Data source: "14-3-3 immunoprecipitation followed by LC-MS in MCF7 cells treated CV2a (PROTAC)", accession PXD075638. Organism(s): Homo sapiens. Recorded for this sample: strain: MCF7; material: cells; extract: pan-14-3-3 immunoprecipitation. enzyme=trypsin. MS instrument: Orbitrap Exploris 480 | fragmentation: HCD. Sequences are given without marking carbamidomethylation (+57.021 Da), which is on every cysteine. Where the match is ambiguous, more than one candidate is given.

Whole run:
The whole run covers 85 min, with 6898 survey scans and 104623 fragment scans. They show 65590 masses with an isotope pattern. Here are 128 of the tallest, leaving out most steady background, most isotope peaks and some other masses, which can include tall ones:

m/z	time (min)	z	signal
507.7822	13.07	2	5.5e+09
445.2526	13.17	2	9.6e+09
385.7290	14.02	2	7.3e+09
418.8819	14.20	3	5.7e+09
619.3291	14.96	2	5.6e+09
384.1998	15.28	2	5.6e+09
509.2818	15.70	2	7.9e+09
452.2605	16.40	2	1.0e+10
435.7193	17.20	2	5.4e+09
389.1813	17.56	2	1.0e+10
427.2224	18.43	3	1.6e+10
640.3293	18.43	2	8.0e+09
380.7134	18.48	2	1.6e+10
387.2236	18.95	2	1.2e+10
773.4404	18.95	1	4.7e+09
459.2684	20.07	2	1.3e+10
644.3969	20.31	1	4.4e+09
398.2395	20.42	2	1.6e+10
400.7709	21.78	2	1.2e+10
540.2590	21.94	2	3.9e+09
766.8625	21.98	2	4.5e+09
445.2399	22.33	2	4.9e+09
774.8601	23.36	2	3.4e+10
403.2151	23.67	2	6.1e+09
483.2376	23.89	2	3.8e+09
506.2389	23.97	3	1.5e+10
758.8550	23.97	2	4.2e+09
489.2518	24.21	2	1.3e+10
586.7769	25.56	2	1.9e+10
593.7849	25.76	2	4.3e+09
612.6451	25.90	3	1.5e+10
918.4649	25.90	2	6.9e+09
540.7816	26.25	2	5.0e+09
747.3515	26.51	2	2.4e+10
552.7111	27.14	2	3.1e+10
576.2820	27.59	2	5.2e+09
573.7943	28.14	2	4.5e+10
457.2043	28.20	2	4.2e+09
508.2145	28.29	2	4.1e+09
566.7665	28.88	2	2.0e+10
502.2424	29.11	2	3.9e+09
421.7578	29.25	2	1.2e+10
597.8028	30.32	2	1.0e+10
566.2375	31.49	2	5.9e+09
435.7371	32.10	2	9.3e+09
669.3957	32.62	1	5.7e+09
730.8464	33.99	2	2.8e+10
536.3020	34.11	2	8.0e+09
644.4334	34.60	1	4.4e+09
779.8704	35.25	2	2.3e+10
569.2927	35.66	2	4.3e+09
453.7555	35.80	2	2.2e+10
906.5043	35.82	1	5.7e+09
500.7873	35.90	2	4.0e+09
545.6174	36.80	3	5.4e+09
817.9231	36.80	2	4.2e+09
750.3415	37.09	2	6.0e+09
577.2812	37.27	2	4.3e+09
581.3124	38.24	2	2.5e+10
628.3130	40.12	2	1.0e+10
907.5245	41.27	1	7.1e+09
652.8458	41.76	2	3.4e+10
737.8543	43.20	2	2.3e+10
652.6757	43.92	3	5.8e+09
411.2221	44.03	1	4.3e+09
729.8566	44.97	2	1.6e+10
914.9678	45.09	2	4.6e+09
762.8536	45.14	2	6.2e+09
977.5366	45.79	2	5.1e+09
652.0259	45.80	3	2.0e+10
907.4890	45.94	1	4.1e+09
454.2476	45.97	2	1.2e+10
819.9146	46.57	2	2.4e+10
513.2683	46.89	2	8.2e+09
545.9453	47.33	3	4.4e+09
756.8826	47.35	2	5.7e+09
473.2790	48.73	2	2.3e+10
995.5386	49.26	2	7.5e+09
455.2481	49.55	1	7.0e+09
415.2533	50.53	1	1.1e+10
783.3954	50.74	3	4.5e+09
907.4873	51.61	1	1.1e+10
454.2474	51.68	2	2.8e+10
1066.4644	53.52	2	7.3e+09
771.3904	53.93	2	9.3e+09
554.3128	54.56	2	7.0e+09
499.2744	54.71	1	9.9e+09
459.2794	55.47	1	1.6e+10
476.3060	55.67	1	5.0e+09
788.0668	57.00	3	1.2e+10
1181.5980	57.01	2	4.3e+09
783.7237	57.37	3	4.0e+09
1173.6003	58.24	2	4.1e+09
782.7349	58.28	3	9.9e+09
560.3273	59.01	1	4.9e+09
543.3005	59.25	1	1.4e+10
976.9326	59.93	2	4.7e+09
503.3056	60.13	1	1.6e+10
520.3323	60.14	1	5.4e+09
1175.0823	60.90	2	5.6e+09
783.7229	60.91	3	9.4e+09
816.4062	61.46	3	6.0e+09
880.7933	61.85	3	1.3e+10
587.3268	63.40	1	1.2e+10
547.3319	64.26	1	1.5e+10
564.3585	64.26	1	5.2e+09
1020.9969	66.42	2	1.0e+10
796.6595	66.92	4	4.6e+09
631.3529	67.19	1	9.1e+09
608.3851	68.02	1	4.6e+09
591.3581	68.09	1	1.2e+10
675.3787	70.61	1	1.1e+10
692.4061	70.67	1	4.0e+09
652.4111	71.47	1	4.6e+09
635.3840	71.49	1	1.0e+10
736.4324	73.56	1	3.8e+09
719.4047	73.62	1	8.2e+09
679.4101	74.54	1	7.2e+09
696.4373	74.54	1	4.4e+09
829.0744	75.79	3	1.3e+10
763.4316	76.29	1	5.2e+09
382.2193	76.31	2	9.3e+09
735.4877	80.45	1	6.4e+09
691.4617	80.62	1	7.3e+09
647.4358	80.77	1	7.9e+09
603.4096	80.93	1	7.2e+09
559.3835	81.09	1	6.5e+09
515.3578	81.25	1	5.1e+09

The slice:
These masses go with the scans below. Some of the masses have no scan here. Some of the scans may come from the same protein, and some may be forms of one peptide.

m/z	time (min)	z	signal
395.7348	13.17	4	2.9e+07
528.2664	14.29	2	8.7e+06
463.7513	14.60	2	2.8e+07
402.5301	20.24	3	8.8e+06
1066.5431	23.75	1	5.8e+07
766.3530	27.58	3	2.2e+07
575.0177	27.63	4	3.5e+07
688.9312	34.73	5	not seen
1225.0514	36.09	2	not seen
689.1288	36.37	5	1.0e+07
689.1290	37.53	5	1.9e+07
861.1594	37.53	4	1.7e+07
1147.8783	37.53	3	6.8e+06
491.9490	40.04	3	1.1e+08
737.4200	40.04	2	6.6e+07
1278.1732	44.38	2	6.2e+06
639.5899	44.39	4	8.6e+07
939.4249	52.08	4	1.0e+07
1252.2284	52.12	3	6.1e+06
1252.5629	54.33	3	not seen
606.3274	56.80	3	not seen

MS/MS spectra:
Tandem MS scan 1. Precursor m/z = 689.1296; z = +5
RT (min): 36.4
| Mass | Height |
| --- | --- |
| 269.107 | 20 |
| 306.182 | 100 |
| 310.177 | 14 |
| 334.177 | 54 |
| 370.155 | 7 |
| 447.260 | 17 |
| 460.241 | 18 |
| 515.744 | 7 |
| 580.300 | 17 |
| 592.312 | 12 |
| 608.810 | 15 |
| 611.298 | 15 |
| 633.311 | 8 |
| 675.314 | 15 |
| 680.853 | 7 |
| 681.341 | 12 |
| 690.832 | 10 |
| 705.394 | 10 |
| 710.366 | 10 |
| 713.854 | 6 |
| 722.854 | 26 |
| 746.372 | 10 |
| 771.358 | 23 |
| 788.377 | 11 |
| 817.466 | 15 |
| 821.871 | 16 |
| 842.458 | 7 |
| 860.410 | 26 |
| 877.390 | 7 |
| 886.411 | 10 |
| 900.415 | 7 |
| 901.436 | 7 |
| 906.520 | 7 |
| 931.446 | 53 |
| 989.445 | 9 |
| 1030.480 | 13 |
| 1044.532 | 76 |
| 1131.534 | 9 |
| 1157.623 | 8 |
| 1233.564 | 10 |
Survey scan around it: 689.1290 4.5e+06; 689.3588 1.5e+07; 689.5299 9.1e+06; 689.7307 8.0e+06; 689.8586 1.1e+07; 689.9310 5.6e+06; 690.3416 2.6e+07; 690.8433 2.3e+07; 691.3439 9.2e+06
Marked peaks: 310.177 (y2) | 901.436 (y7) | 1030.480 (y8) | 515.744 (y8(2+)) | 1131.534 (y9) | 821.871 (y14(2+)) | 269.107 (b2) | 370.155 (b3) | 611.298 (b5) | 710.366 (b6) | 722.854 (b13(2+)) | 877.390 (y15-NH3(2+)) | 713.854 (b13-H2O(2+))
Proposed sequence: MHTLQVPENHSVALNQTTN[Deamidated]GHTESNNYIYK
Probability correct: 80%
Other possibilities: none found

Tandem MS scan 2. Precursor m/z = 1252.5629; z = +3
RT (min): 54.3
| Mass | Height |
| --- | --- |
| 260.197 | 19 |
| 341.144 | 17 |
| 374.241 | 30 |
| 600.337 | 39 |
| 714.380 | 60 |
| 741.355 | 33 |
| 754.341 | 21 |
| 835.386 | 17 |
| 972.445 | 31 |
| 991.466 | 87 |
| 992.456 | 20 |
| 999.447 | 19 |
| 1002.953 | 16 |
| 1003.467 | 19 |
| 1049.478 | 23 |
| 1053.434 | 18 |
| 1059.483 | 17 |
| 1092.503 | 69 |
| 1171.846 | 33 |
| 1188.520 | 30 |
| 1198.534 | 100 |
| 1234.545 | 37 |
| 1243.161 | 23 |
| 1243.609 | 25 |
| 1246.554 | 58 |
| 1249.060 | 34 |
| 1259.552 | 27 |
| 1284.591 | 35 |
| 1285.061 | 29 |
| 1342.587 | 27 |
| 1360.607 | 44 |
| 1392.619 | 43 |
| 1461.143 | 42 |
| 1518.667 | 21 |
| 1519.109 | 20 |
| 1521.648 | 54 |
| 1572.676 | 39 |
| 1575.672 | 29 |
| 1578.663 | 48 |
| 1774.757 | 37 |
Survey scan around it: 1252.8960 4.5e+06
Marked peaks: 260.197 (y2) | 374.241 (y3) | 600.337 (y5) | 714.380 (y6) | 992.456 (y8) | 1049.478 (y9) | 741.355 (y12(2+)) | 991.466 (y18(2+)) | 1092.503 (y20(2+)) | 1198.534 (y22(2+)) | 1249.060 (y23(2+)) | 1284.591 (y24(2+)) | 1392.619 (y26(2+)) | 1461.143 (y27(2+)) | 1518.667 (y28(2+)) | 1575.672 (y29(2+)) | 1171.846 (y32(3+)) | 835.386 (b7) | 972.445 (b8) | 1059.483 (b9) | 1188.520 (b10) | 1259.552 (b11) | 1360.607 (b12) | 1572.676 (b14) | 1774.757 (b16) | 1521.648 (b28(2+)) | 1578.663 (b29(2+)) | 1342.587 (b12-H2O) | 1246.554 (precursor-H2O(3+)) | 341.144 (internal NPE)
Proposed sequence: IESYLNDHSEATPDSN[Deamidated]GSALGDRFEGYDNPENLK
Probability correct: 98%
Other possibilities: none found

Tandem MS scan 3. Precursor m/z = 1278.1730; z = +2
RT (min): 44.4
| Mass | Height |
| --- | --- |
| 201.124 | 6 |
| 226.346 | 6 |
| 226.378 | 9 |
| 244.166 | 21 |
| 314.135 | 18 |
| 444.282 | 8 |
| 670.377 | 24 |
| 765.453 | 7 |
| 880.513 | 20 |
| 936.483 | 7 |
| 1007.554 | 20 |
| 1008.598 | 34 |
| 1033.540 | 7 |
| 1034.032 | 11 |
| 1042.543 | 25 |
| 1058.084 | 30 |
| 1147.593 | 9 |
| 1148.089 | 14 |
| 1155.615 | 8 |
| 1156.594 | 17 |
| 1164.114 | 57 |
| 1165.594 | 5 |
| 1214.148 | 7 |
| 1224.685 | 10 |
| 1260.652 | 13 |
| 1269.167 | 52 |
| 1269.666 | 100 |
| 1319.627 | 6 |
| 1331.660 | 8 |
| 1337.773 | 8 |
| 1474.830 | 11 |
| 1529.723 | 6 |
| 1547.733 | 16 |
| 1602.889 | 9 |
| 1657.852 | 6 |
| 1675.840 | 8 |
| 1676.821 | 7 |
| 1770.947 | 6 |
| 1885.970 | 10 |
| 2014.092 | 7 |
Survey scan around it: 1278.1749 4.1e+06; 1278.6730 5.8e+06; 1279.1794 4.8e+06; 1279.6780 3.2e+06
Marked peaks: 244.166 (y2) | 444.282 (y4) | 670.377 (y6) | 880.513 (y8) | 1224.685 (y11) | 1337.773 (y12) | 1474.830 (y13) | 1602.889 (y14) | 2014.092 (y18) | 1007.554 (y18(2+)) | 1058.084 (y19(2+)) | 1164.114 (y21(2+)) | 1331.660 (b12) | 1547.733 (b14) | 1675.840 (b15) | 1885.970 (b17) | 1156.594 (b21(2+)) | 765.453 (y7-H2O) | 1155.615 (y21-NH3(2+)) | 1529.723 (b14-H2O) | 1147.593 (b21-H2O(2+)) | 1148.089 (b21-NH3(2+)) | 201.124 (a2) | 1269.167 (precursor-H2O(2+)) | 1269.666 (precursor-NH3(2+)) | 314.135 (internal PDT)
Proposed sequence: EVPDTPTNVQHLTDKPLPESIPK
Probability correct: 99%
Other possibilities: none found

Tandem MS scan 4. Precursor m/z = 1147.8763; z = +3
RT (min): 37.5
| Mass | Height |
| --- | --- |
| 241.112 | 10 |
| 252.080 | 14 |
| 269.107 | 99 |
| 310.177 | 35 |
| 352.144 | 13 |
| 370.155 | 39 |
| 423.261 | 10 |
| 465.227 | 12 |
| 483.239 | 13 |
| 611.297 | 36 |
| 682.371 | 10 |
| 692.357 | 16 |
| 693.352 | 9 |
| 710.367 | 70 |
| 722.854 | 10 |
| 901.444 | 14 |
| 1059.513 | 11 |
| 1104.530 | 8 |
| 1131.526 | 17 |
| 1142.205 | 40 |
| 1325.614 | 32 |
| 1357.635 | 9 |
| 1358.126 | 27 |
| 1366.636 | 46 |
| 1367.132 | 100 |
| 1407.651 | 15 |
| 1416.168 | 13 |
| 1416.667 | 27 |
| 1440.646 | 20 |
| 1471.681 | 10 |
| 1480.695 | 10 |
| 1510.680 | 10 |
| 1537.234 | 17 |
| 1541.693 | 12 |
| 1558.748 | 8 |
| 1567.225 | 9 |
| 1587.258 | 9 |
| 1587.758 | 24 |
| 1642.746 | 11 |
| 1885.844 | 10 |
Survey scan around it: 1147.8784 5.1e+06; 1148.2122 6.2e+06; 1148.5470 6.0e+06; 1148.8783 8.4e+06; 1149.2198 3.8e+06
Marked peaks: 310.177 (y2) | 423.261 (y3) | 901.444 (y7) | 1131.526 (y9) | 1325.614 (y11) | 1440.646 (y12) | 1541.693 (y13) | 1642.746 (y14) | 1366.636 (y24(2+)) | 1416.168 (y25(2+)) | 1587.258 (y28(2+)) | 269.107 (b2) | 370.155 (b3) | 483.239 (b4) | 611.297 (b5) | 710.367 (b6) | 722.854 (b13(2+)) | 1357.635 (y24-H2O(2+)) | 1358.126 (y24-NH3(2+)) | 1407.651 (y25-NH3(2+)) | 1471.681 (y26-NH3(2+)) | 352.144 (b3-H2O) | 465.227 (b4-H2O) | 692.357 (b6-H2O) | 241.112 (a2) | 682.371 (a6) | 1142.205 (precursor-NH3(3+)) | 1367.132 (y24(2+) iso1) | 1416.667 (y25(2+) iso1) | 1587.758 (y28(2+) iso1)
Proposed sequence: MHTLQVPENHSVALNQTTN[Deamidated]GHTESNNYIYK
Probability correct: 90%
Other possibilities: none found

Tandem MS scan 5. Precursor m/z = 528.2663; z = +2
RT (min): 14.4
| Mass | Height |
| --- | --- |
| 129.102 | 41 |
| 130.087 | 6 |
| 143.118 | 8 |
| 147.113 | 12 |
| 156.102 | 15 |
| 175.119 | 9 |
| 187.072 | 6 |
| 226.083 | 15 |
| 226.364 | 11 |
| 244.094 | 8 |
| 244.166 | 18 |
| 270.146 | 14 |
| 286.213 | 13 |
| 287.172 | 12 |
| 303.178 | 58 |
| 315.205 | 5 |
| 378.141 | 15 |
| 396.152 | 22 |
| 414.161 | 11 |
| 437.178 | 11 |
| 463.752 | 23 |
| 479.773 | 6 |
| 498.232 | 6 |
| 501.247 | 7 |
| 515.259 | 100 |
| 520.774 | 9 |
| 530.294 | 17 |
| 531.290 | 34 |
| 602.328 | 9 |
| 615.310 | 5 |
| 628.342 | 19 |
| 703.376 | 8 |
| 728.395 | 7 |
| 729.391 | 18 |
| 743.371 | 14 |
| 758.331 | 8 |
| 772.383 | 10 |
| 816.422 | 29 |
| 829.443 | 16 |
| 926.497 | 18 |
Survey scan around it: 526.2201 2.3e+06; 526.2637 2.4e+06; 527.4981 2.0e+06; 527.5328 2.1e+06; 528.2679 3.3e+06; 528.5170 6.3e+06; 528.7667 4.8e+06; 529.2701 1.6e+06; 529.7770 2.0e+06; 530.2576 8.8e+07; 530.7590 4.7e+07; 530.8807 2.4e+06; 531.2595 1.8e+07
Marked peaks: no assignments
Proposed sequence: none found

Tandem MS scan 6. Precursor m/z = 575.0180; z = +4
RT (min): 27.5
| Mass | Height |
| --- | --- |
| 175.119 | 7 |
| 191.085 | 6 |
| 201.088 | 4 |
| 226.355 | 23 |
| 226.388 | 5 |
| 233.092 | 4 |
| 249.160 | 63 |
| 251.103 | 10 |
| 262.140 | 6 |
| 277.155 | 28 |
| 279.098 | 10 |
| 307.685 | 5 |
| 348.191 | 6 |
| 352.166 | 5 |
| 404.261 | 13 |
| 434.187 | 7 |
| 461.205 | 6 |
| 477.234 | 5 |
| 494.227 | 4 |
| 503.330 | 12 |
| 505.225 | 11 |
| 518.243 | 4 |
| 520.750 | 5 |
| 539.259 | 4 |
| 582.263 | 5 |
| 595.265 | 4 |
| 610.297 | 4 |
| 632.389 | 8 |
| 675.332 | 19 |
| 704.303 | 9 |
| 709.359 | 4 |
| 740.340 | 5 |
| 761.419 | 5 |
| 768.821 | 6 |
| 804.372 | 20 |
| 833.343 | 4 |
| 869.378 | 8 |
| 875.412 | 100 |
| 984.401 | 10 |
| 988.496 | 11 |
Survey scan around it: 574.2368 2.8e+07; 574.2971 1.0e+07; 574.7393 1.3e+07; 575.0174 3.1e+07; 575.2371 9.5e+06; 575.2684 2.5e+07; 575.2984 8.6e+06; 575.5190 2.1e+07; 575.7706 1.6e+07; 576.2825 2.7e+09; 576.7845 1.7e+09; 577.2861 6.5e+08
Marked peaks: 175.119 (y1) | 404.261 (y3) | 503.330 (y4) | 761.419 (y6) | 461.205 (b8(2+)) | 582.263 (b10(2+)) | 704.303 (b12(2+)) | 768.821 (b13(2+)) | 833.343 (b14(2+)) | 307.685 (y5-H2O(2+)) | 191.085 (a2)
Proposed sequence: SMHNVTHNLEEDEEEVTKR
Probability correct: 90%
Other possibilities: none found

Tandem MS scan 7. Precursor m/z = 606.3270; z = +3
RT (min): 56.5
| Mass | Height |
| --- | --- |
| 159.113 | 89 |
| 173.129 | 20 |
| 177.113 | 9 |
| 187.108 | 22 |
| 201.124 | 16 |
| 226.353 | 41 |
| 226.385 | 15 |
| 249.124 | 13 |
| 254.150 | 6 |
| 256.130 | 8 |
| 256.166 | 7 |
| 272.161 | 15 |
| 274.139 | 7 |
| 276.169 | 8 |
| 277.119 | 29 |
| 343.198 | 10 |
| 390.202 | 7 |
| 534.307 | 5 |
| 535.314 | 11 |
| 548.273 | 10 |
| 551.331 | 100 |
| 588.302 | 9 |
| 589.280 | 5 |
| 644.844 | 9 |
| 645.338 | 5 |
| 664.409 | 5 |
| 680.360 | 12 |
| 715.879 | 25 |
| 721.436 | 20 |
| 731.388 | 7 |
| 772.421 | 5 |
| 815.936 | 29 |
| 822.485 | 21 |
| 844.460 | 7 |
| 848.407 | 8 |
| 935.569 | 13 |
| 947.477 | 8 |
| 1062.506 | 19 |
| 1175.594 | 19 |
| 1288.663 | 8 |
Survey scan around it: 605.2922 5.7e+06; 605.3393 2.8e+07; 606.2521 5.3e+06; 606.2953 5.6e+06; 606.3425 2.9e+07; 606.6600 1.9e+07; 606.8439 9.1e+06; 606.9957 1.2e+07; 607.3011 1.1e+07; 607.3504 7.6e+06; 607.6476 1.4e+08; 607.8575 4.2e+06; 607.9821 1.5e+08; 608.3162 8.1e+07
Marked peaks: 848.407 (y7) | 947.477 (y8) | 1062.506 (y9) | 1175.594 (y10) | 588.302 (y10(2+)) | 1288.663 (y11) | 644.844 (y11(2+)) | 680.360 (y12(2+)) | 715.879 (y13(2+)) | 772.421 (y14(2+)) | 815.936 (y15(2+)) | 187.108 (b2) | 274.139 (b3) | 256.130 (b3-H2O) | 159.113 (a2) | 173.129 (internal SI-CO) | 201.124 (internal SI) | 254.150 (internal SIA-H2O) | 256.166 (internal IAA) | 272.161 (internal SIA) | 343.198 (internal SIAA)
Proposed sequence: SVSIAALLDVNKEESNK
Probability correct: 99%
Other possibilities: none found

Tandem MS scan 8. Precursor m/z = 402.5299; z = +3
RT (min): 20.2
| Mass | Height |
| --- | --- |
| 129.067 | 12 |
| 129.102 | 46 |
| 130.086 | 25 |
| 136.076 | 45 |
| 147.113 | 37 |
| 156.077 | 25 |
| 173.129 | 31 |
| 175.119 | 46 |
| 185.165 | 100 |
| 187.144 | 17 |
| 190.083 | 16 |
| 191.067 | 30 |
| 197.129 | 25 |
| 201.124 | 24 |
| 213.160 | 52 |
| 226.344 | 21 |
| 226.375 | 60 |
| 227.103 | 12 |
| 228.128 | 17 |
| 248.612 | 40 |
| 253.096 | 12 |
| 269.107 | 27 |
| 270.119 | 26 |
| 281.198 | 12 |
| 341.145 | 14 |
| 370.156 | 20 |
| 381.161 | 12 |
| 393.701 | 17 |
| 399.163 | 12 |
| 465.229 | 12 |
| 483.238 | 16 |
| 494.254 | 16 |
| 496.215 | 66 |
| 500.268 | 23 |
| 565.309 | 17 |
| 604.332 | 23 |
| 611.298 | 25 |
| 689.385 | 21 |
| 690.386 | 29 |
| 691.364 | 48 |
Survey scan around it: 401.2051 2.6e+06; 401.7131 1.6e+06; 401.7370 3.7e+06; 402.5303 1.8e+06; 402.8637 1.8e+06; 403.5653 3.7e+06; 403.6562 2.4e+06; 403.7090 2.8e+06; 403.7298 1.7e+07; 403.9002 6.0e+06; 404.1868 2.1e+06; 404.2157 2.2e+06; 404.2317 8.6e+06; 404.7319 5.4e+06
Against scan 4, this peptide measures about 2236.04 Da lighter. The peaks in common include scan 4's b2, b3, b4 and b5. Moved by the same mass, divided by the ion's charge: scan 4's y24(2+) to 248.612 (y4(2+) here).
Marked peaks: 156.077 (y1) | 270.119 (y2) | 399.163 (y3) | 496.215 (y4) | 248.612 (y4(2+)) | 269.107 (b2) | 370.156 (b3) | 483.238 (b4) | 611.298 (b5) | 253.096 (y2-NH3) | 465.229 (b4-H2O) | 341.145 (internal PEN)
Proposed sequence: MHTLQVPENH
Probability correct: 99%
Other possibilities: none found

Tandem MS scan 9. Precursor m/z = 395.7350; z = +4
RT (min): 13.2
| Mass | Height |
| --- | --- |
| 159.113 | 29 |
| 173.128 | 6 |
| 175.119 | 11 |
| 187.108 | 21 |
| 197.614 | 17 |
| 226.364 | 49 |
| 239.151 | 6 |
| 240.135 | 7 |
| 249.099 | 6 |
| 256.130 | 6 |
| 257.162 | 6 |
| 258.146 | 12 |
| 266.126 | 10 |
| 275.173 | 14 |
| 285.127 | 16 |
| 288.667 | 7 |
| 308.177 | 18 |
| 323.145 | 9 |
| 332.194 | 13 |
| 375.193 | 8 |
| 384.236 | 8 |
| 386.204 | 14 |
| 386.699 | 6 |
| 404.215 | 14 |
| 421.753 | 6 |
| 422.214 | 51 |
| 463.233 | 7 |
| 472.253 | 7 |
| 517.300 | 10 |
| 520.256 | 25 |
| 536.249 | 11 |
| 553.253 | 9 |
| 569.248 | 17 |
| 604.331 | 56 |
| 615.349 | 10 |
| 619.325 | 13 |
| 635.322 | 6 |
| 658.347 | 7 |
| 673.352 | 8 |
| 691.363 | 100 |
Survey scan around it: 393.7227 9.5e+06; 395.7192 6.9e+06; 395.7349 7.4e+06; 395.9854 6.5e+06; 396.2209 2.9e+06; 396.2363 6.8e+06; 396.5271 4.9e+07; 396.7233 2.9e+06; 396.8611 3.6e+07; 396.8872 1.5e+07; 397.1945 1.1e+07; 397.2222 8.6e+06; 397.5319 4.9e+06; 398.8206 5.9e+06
Marked peaks: 421.753 (y7(2+)) | 384.236 (b3) | 604.331 (b10(2+)) | 239.151 (b2-NH3)
Proposed sequence: VRQPEKPKEDLLK
Probability correct: 90%
Other possibilities: none found

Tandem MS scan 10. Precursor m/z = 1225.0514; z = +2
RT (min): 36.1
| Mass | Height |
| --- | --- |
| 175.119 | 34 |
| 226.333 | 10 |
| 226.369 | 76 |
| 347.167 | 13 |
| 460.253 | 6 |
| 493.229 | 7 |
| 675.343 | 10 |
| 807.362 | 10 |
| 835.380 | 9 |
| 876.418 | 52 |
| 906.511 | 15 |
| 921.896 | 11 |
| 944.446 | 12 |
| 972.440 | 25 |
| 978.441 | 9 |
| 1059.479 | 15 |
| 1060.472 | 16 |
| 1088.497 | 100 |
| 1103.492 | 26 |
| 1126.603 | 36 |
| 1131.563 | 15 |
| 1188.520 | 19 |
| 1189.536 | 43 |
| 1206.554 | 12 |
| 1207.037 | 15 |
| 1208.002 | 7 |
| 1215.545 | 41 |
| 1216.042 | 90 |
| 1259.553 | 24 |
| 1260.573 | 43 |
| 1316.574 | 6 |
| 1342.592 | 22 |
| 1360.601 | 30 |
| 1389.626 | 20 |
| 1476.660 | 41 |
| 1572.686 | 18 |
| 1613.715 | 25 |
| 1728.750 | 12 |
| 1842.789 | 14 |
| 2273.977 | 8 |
Marked peaks: 175.119 (y1) | 347.167 (y3) | 460.253 (y4) | 675.343 (y7) | 876.418 (y9) | 1088.497 (y11) | 1189.536 (y12) | 1260.573 (y13) | 1389.626 (y14) | 1476.660 (y15) | 1613.715 (y16) | 807.362 (y16(2+)) | 1728.750 (y17) | 1842.789 (y18) | 921.896 (y18(2+)) | 978.441 (y19(2+)) | 1103.492 (y21(2+)) | 493.229 (b4) | 835.380 (b7) | 972.440 (b8) | 1059.479 (b9) | 1188.520 (b10) | 1259.553 (b11) | 1360.601 (b12) | 1572.686 (b14) | 2273.977 (b22) | 1342.592 (b12-H2O) | 944.446 (a8) | 1215.545 (precursor-H2O(2+)) | 1216.042 (precursor-NH3(2+))
Proposed sequence: IESYLNDHSEATPDSNGSALGDR selected as M+1
Probability correct: 99%
Other possibilities: none found

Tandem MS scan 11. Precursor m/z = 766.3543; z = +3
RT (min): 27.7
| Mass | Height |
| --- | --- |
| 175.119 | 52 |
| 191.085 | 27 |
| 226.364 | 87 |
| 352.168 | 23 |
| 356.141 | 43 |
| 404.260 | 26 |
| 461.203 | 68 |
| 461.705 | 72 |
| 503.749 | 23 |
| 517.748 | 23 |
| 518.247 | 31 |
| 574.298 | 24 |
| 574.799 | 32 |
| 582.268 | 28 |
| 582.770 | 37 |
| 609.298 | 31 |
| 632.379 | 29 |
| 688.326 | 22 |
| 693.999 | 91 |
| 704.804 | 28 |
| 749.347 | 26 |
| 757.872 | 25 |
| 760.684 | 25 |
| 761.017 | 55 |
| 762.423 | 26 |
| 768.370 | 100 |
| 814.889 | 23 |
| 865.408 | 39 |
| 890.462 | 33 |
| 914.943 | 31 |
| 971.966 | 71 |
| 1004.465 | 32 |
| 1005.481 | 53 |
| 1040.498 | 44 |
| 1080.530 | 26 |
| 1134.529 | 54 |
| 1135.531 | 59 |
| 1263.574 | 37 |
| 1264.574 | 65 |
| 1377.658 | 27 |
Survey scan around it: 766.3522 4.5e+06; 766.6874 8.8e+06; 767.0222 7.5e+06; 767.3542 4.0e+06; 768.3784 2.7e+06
The same neutral mass as scan 6, in a different charge state and at about the same time. The peaks in common include scan 6's b8(2+), b10(2+), y1 and y3.
Marked peaks: 175.119 (y1) | 404.260 (y3) | 632.379 (y5) | 890.462 (y7) | 1005.481 (y8) | 1134.529 (y9) | 1263.574 (y10) | 356.141 (b3) | 461.203 (b8(2+)) | 517.748 (b9(2+)) | 582.268 (b10(2+)) | 191.085 (a2) | 760.684 (precursor-NH3(3+)) | 461.705 (b8(2+) iso1) | 582.770 (b10(2+) iso1) | 761.017 (precursor-NH3(3+) iso1) | 1135.531 (y9 iso1)
Proposed sequence: SMHNVTHNLEEDEEEVTKR
Probability correct: 99%
Other possibilities: none found

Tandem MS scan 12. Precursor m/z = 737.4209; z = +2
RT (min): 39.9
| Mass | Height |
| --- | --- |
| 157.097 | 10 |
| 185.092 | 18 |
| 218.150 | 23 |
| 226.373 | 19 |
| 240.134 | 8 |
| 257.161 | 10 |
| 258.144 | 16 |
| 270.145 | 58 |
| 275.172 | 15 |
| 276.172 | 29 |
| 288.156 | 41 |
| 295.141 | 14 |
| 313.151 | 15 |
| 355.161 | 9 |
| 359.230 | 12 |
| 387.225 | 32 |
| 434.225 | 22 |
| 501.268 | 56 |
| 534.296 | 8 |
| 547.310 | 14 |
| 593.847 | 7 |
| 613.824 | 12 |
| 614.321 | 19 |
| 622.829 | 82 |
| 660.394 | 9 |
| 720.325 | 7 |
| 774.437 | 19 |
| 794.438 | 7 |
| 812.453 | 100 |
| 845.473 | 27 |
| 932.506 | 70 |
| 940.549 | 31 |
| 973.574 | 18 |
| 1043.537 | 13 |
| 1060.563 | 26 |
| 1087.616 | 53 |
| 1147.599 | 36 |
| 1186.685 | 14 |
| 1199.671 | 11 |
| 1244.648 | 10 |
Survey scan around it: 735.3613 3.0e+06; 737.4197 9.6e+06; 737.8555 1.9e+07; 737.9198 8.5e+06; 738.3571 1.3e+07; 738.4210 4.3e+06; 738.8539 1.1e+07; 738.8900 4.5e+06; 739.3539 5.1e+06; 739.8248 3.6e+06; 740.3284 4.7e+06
Marked peaks: 275.172 (y2) | 501.268 (y4) | 812.453 (y7) | 940.549 (y8) | 1087.616 (y9) | 1186.685 (y10) | 593.847 (y10(2+)) | 288.156 (b3) | 387.225 (b4) | 534.296 (b5) | 973.574 (b9) | 1199.671 (b11) | 257.161 (y2-H2O) | 258.144 (y2-NH3) | 794.438 (y7-H2O) | 270.145 (b3-H2O) | 359.230 (a4) | 276.172 (internal FK) | 355.161 (internal PEQ)
Proposed sequence: SSLVFKPTLPEQK
Probability correct: 99%
Other possibilities: none found

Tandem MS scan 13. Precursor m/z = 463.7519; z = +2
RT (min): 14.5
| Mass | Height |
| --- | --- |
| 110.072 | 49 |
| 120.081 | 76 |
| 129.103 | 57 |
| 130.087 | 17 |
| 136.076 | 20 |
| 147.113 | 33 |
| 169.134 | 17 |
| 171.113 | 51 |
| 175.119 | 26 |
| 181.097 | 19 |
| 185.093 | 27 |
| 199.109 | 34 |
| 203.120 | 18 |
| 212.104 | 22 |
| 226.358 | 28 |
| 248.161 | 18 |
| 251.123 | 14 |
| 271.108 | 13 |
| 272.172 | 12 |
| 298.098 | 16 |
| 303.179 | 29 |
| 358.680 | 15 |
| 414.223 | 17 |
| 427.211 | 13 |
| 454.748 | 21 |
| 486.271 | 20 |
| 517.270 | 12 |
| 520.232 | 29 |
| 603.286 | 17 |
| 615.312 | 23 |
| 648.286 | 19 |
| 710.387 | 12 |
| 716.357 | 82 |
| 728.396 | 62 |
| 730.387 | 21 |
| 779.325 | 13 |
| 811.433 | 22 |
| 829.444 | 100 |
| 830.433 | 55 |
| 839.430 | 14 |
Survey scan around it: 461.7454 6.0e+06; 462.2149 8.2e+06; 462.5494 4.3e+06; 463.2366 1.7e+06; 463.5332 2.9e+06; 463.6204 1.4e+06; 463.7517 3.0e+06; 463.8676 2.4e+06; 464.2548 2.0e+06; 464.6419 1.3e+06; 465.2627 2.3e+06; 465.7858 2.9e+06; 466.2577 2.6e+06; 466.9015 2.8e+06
Marked peaks: 147.113 (y1) | 248.161 (y2) | 486.271 (y4) | 615.312 (y5) | 728.396 (y6) | 829.444 (y7) | 199.109 (b2) | 129.103 (y1-H2O) | 130.087 (y1-NH3) | 710.387 (y6-H2O) | 811.433 (y7-H2O) | 181.097 (b2-H2O) | 171.113 (a2) | 454.748 (precursor-H2O(2+)) | 110.072 (imm. H)
Proposed sequence: PTLEHTTK
Probability correct: 99%
Other possibilities: none found

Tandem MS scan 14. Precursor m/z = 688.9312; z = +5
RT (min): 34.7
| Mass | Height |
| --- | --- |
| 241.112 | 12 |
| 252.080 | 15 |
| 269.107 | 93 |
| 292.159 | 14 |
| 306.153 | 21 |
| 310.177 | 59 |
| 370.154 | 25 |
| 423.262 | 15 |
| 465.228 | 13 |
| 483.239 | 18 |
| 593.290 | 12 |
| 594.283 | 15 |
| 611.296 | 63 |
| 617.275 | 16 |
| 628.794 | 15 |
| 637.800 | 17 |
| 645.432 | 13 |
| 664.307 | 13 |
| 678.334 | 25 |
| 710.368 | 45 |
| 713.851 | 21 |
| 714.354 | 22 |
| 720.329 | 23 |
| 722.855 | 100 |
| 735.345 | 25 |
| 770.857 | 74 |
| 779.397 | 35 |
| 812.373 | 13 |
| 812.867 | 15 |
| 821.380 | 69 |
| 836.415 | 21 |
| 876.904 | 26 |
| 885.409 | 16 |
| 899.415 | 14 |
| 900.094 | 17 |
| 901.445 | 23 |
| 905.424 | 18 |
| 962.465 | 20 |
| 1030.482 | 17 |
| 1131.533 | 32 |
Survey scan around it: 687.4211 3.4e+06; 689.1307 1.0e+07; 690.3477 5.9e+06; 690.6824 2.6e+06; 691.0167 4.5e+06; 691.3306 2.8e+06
Compared with scan 4, the neutral mass is about 0.99 Da lighter. Shared peaks include scan 4's b4, b5, b6, b13(2+), y2, y3, y7 and y9.
Marked peaks: 310.177 (y2) | 423.262 (y3) | 901.445 (y7) | 1030.482 (y8) | 1131.533 (y9) | 720.329 (y12(2+)) | 770.857 (y13(2+)) | 821.380 (y14(2+)) | 885.409 (y15(2+)) | 269.107 (b2) | 370.154 (b3) | 483.239 (b4) | 611.296 (b5) | 306.153 (b5(2+)) | 710.368 (b6) | 594.283 (b10(2+)) | 637.800 (b11(2+)) | 722.855 (b13(2+)) | 779.397 (b14(2+)) | 836.415 (b15(2+)) | 812.373 (y14-H2O(2+)) | 812.867 (y14-NH3(2+)) | 876.904 (y15-NH3(2+)) | 465.228 (b4-H2O) | 593.290 (b5-H2O) | 628.794 (b11-H2O(2+)) | 678.334 (b12-H2O(2+)) | 713.851 (b13-H2O(2+)) | 241.112 (a2) | 664.307 (internal PENHSV) | 714.354 (b13-H2O(2+) iso1)
Proposed sequence: MHTLQVPENHSVALNQTTNGHTESNNYIYK
Probability correct: 99%
Other possibilities: none found

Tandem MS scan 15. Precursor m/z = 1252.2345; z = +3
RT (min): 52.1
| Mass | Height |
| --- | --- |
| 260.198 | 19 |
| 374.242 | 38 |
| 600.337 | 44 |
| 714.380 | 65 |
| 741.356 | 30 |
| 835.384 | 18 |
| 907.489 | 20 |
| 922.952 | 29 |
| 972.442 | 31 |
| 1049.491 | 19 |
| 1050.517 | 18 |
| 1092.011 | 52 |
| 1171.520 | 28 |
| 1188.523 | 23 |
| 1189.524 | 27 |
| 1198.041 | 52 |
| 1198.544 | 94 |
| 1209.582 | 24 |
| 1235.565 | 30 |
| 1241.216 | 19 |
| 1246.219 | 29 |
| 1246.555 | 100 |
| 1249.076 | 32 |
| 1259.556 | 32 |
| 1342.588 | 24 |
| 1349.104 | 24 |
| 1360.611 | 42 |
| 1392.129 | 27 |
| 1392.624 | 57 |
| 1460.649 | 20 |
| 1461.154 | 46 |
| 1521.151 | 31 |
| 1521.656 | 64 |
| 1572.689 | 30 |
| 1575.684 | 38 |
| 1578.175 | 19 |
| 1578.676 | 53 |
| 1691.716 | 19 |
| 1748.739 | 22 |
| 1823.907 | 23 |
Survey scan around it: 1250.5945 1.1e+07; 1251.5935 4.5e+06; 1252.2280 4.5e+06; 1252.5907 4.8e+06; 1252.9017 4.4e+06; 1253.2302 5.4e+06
Against scan 2, the neutral mass is about 0.99 Da lighter. The peaks in common include that scan's b12, b14, y2, y3, y5, y6, y9 and y12(2+). Moved by the same mass, divided by the ion's charge: scan 2's b28(2+) to 1521.151, b29(2+) to 1578.175, y20(2+) to 1092.011, y22(2+) to 1198.041, y26(2+) to 1392.129.
Marked peaks: 260.198 (y2) | 374.242 (y3) | 600.337 (y5) | 714.380 (y6) | 1049.491 (y9) | 741.356 (y12(2+)) | 1092.011 (y20(2+)) | 1198.041 (y22(2+)) | 1392.129 (y26(2+)) | 1460.649 (y27(2+)) | 1171.520 (y32(3+)) | 835.384 (b7) | 972.442 (b8) | 1188.523 (b10) | 1259.556 (b11) | 1360.611 (b12) | 1572.689 (b14) | 1521.151 (b28(2+)) | 1578.175 (b29(2+)) | 1189.524 (y22-NH3(2+)) | 1342.588 (b12-H2O) | 1246.219 (precursor-H2O(3+)) | 1246.555 (precursor-NH3(3+)) | 1198.544 (y22(2+) iso1) | 1392.624 (y26(2+) iso1) | 1461.154 (y27(2+) iso1) | 1521.656 (b28(2+) iso1) | 1578.676 (b29(2+) iso1)
Proposed sequence: IESYLNDHSEATPDSNGSALGDRFEGYDNPENLK
Probability correct: 90%
Other possibilities: none found

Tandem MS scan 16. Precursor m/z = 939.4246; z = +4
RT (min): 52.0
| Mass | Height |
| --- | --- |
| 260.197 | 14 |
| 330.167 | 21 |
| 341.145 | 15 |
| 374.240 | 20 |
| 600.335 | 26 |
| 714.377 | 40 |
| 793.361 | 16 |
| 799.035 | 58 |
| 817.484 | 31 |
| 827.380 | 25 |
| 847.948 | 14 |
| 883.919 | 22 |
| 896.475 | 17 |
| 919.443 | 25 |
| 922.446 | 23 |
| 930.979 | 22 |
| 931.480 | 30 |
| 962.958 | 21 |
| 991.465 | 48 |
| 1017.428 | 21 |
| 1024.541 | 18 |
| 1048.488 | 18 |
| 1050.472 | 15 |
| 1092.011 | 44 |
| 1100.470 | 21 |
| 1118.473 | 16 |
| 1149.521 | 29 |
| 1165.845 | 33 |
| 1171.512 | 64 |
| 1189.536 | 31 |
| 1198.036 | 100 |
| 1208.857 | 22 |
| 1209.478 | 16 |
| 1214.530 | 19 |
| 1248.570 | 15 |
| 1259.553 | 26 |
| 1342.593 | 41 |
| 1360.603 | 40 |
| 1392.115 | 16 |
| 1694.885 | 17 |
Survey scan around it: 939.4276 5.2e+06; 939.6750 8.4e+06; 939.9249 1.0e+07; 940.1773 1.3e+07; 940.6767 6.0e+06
The same neutral mass as scan 15, at another charge and at about the same time. Recurring here: that scan's y2, y3, y5, y6, y20(2+), y22(2+), y26(2+) and y32(3+).
Marked peaks: 260.197 (y2) | 374.240 (y3) | 600.335 (y5) | 714.377 (y6) | 827.380 (y14(2+)) | 883.919 (y15(2+)) | 919.443 (y16(2+)) | 962.958 (y17(2+)) | 991.465 (y18(2+)) | 1048.488 (y19(2+)) | 1092.011 (y20(2+)) | 1149.521 (y21(2+)) | 1198.036 (y22(2+)) | 799.035 (y22(3+)) | 1248.570 (y23(2+)) | 1392.115 (y26(2+)) | 1050.472 (y29(3+)) | 1171.512 (y32(3+)) | 1214.530 (y33(3+)) | 330.167 (b3) | 1259.553 (b11) | 1360.603 (b12) | 1165.845 (b32(3+)) | 1189.536 (y22-NH3(2+)) | 1342.593 (b12-H2O) | 341.145 (internal NPE)
Proposed sequence: IESYLNDHSEATPDSNGSALGDRFEGYDNPENLK
Probability correct: 99%
Other possibilities: none found

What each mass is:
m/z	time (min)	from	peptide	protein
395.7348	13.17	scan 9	VRQPEKPKEDLLK	FAM83B
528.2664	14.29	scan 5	no label	-
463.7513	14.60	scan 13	PTLEHTTK	FAM83B
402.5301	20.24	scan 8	MHTLQVPENH	FAM83B
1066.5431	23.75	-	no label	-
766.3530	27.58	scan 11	SMHNVTHNLEEDEEEVTKR	FAM83B
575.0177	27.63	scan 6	SMHNVTHNLEEDEEEVTKR	FAM83B
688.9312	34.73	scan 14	MHTLQVPENHSVALNQTTNGHTESNNYIYK	FAM83B
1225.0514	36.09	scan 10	IESYLNDHSEATPDSNGSALGDR selected as M+1	FAM83B
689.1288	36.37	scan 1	MHTLQVPENHSVALNQTTN[Deamidated]GHTESNNYIYK (uncertain)	FAM83B, if the peptide is right
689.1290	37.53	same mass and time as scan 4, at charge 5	MHTLQVPENHSVALNQTTN[Deamidated]GHTESNNYIYK	FAM83B
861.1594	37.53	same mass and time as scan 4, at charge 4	MHTLQVPENHSVALNQTTN[Deamidated]GHTESNNYIYK	FAM83B
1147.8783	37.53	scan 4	MHTLQVPENHSVALNQTTN[Deamidated]GHTESNNYIYK	FAM83B
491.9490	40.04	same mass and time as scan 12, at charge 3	SSLVFKPTLPEQK	FAM83B
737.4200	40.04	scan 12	SSLVFKPTLPEQK	FAM83B
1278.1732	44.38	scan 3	EVPDTPTNVQHLTDKPLPESIPK	FAM83B
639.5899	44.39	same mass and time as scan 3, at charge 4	EVPDTPTNVQHLTDKPLPESIPK	FAM83B
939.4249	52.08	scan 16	IESYLNDHSEATPDSNGSALGDRFEGYDNPENLK	FAM83B
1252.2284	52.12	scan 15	IESYLNDHSEATPDSNGSALGDRFEGYDNPENLK	FAM83B
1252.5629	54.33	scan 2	IESYLNDHSEATPDSN[Deamidated]GSALGDRFEGYDNPENLK	FAM83B
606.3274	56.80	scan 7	SVSIAALLDVNKEESNK	FAM83B

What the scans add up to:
- Scans 2, 3, 4, 6, 7, 8, 9, 10, 11, 12, 13, 14, 15 and 16: 10 peptides of Protein FAM83B (FAM83B, Q5T0W9). These scans cover residues 482-489, 497-530, 542-554, 579-601, 611-640, 693-705, 709-727 and 737-753 of its 1011 residues. Scan 1 may belong here too.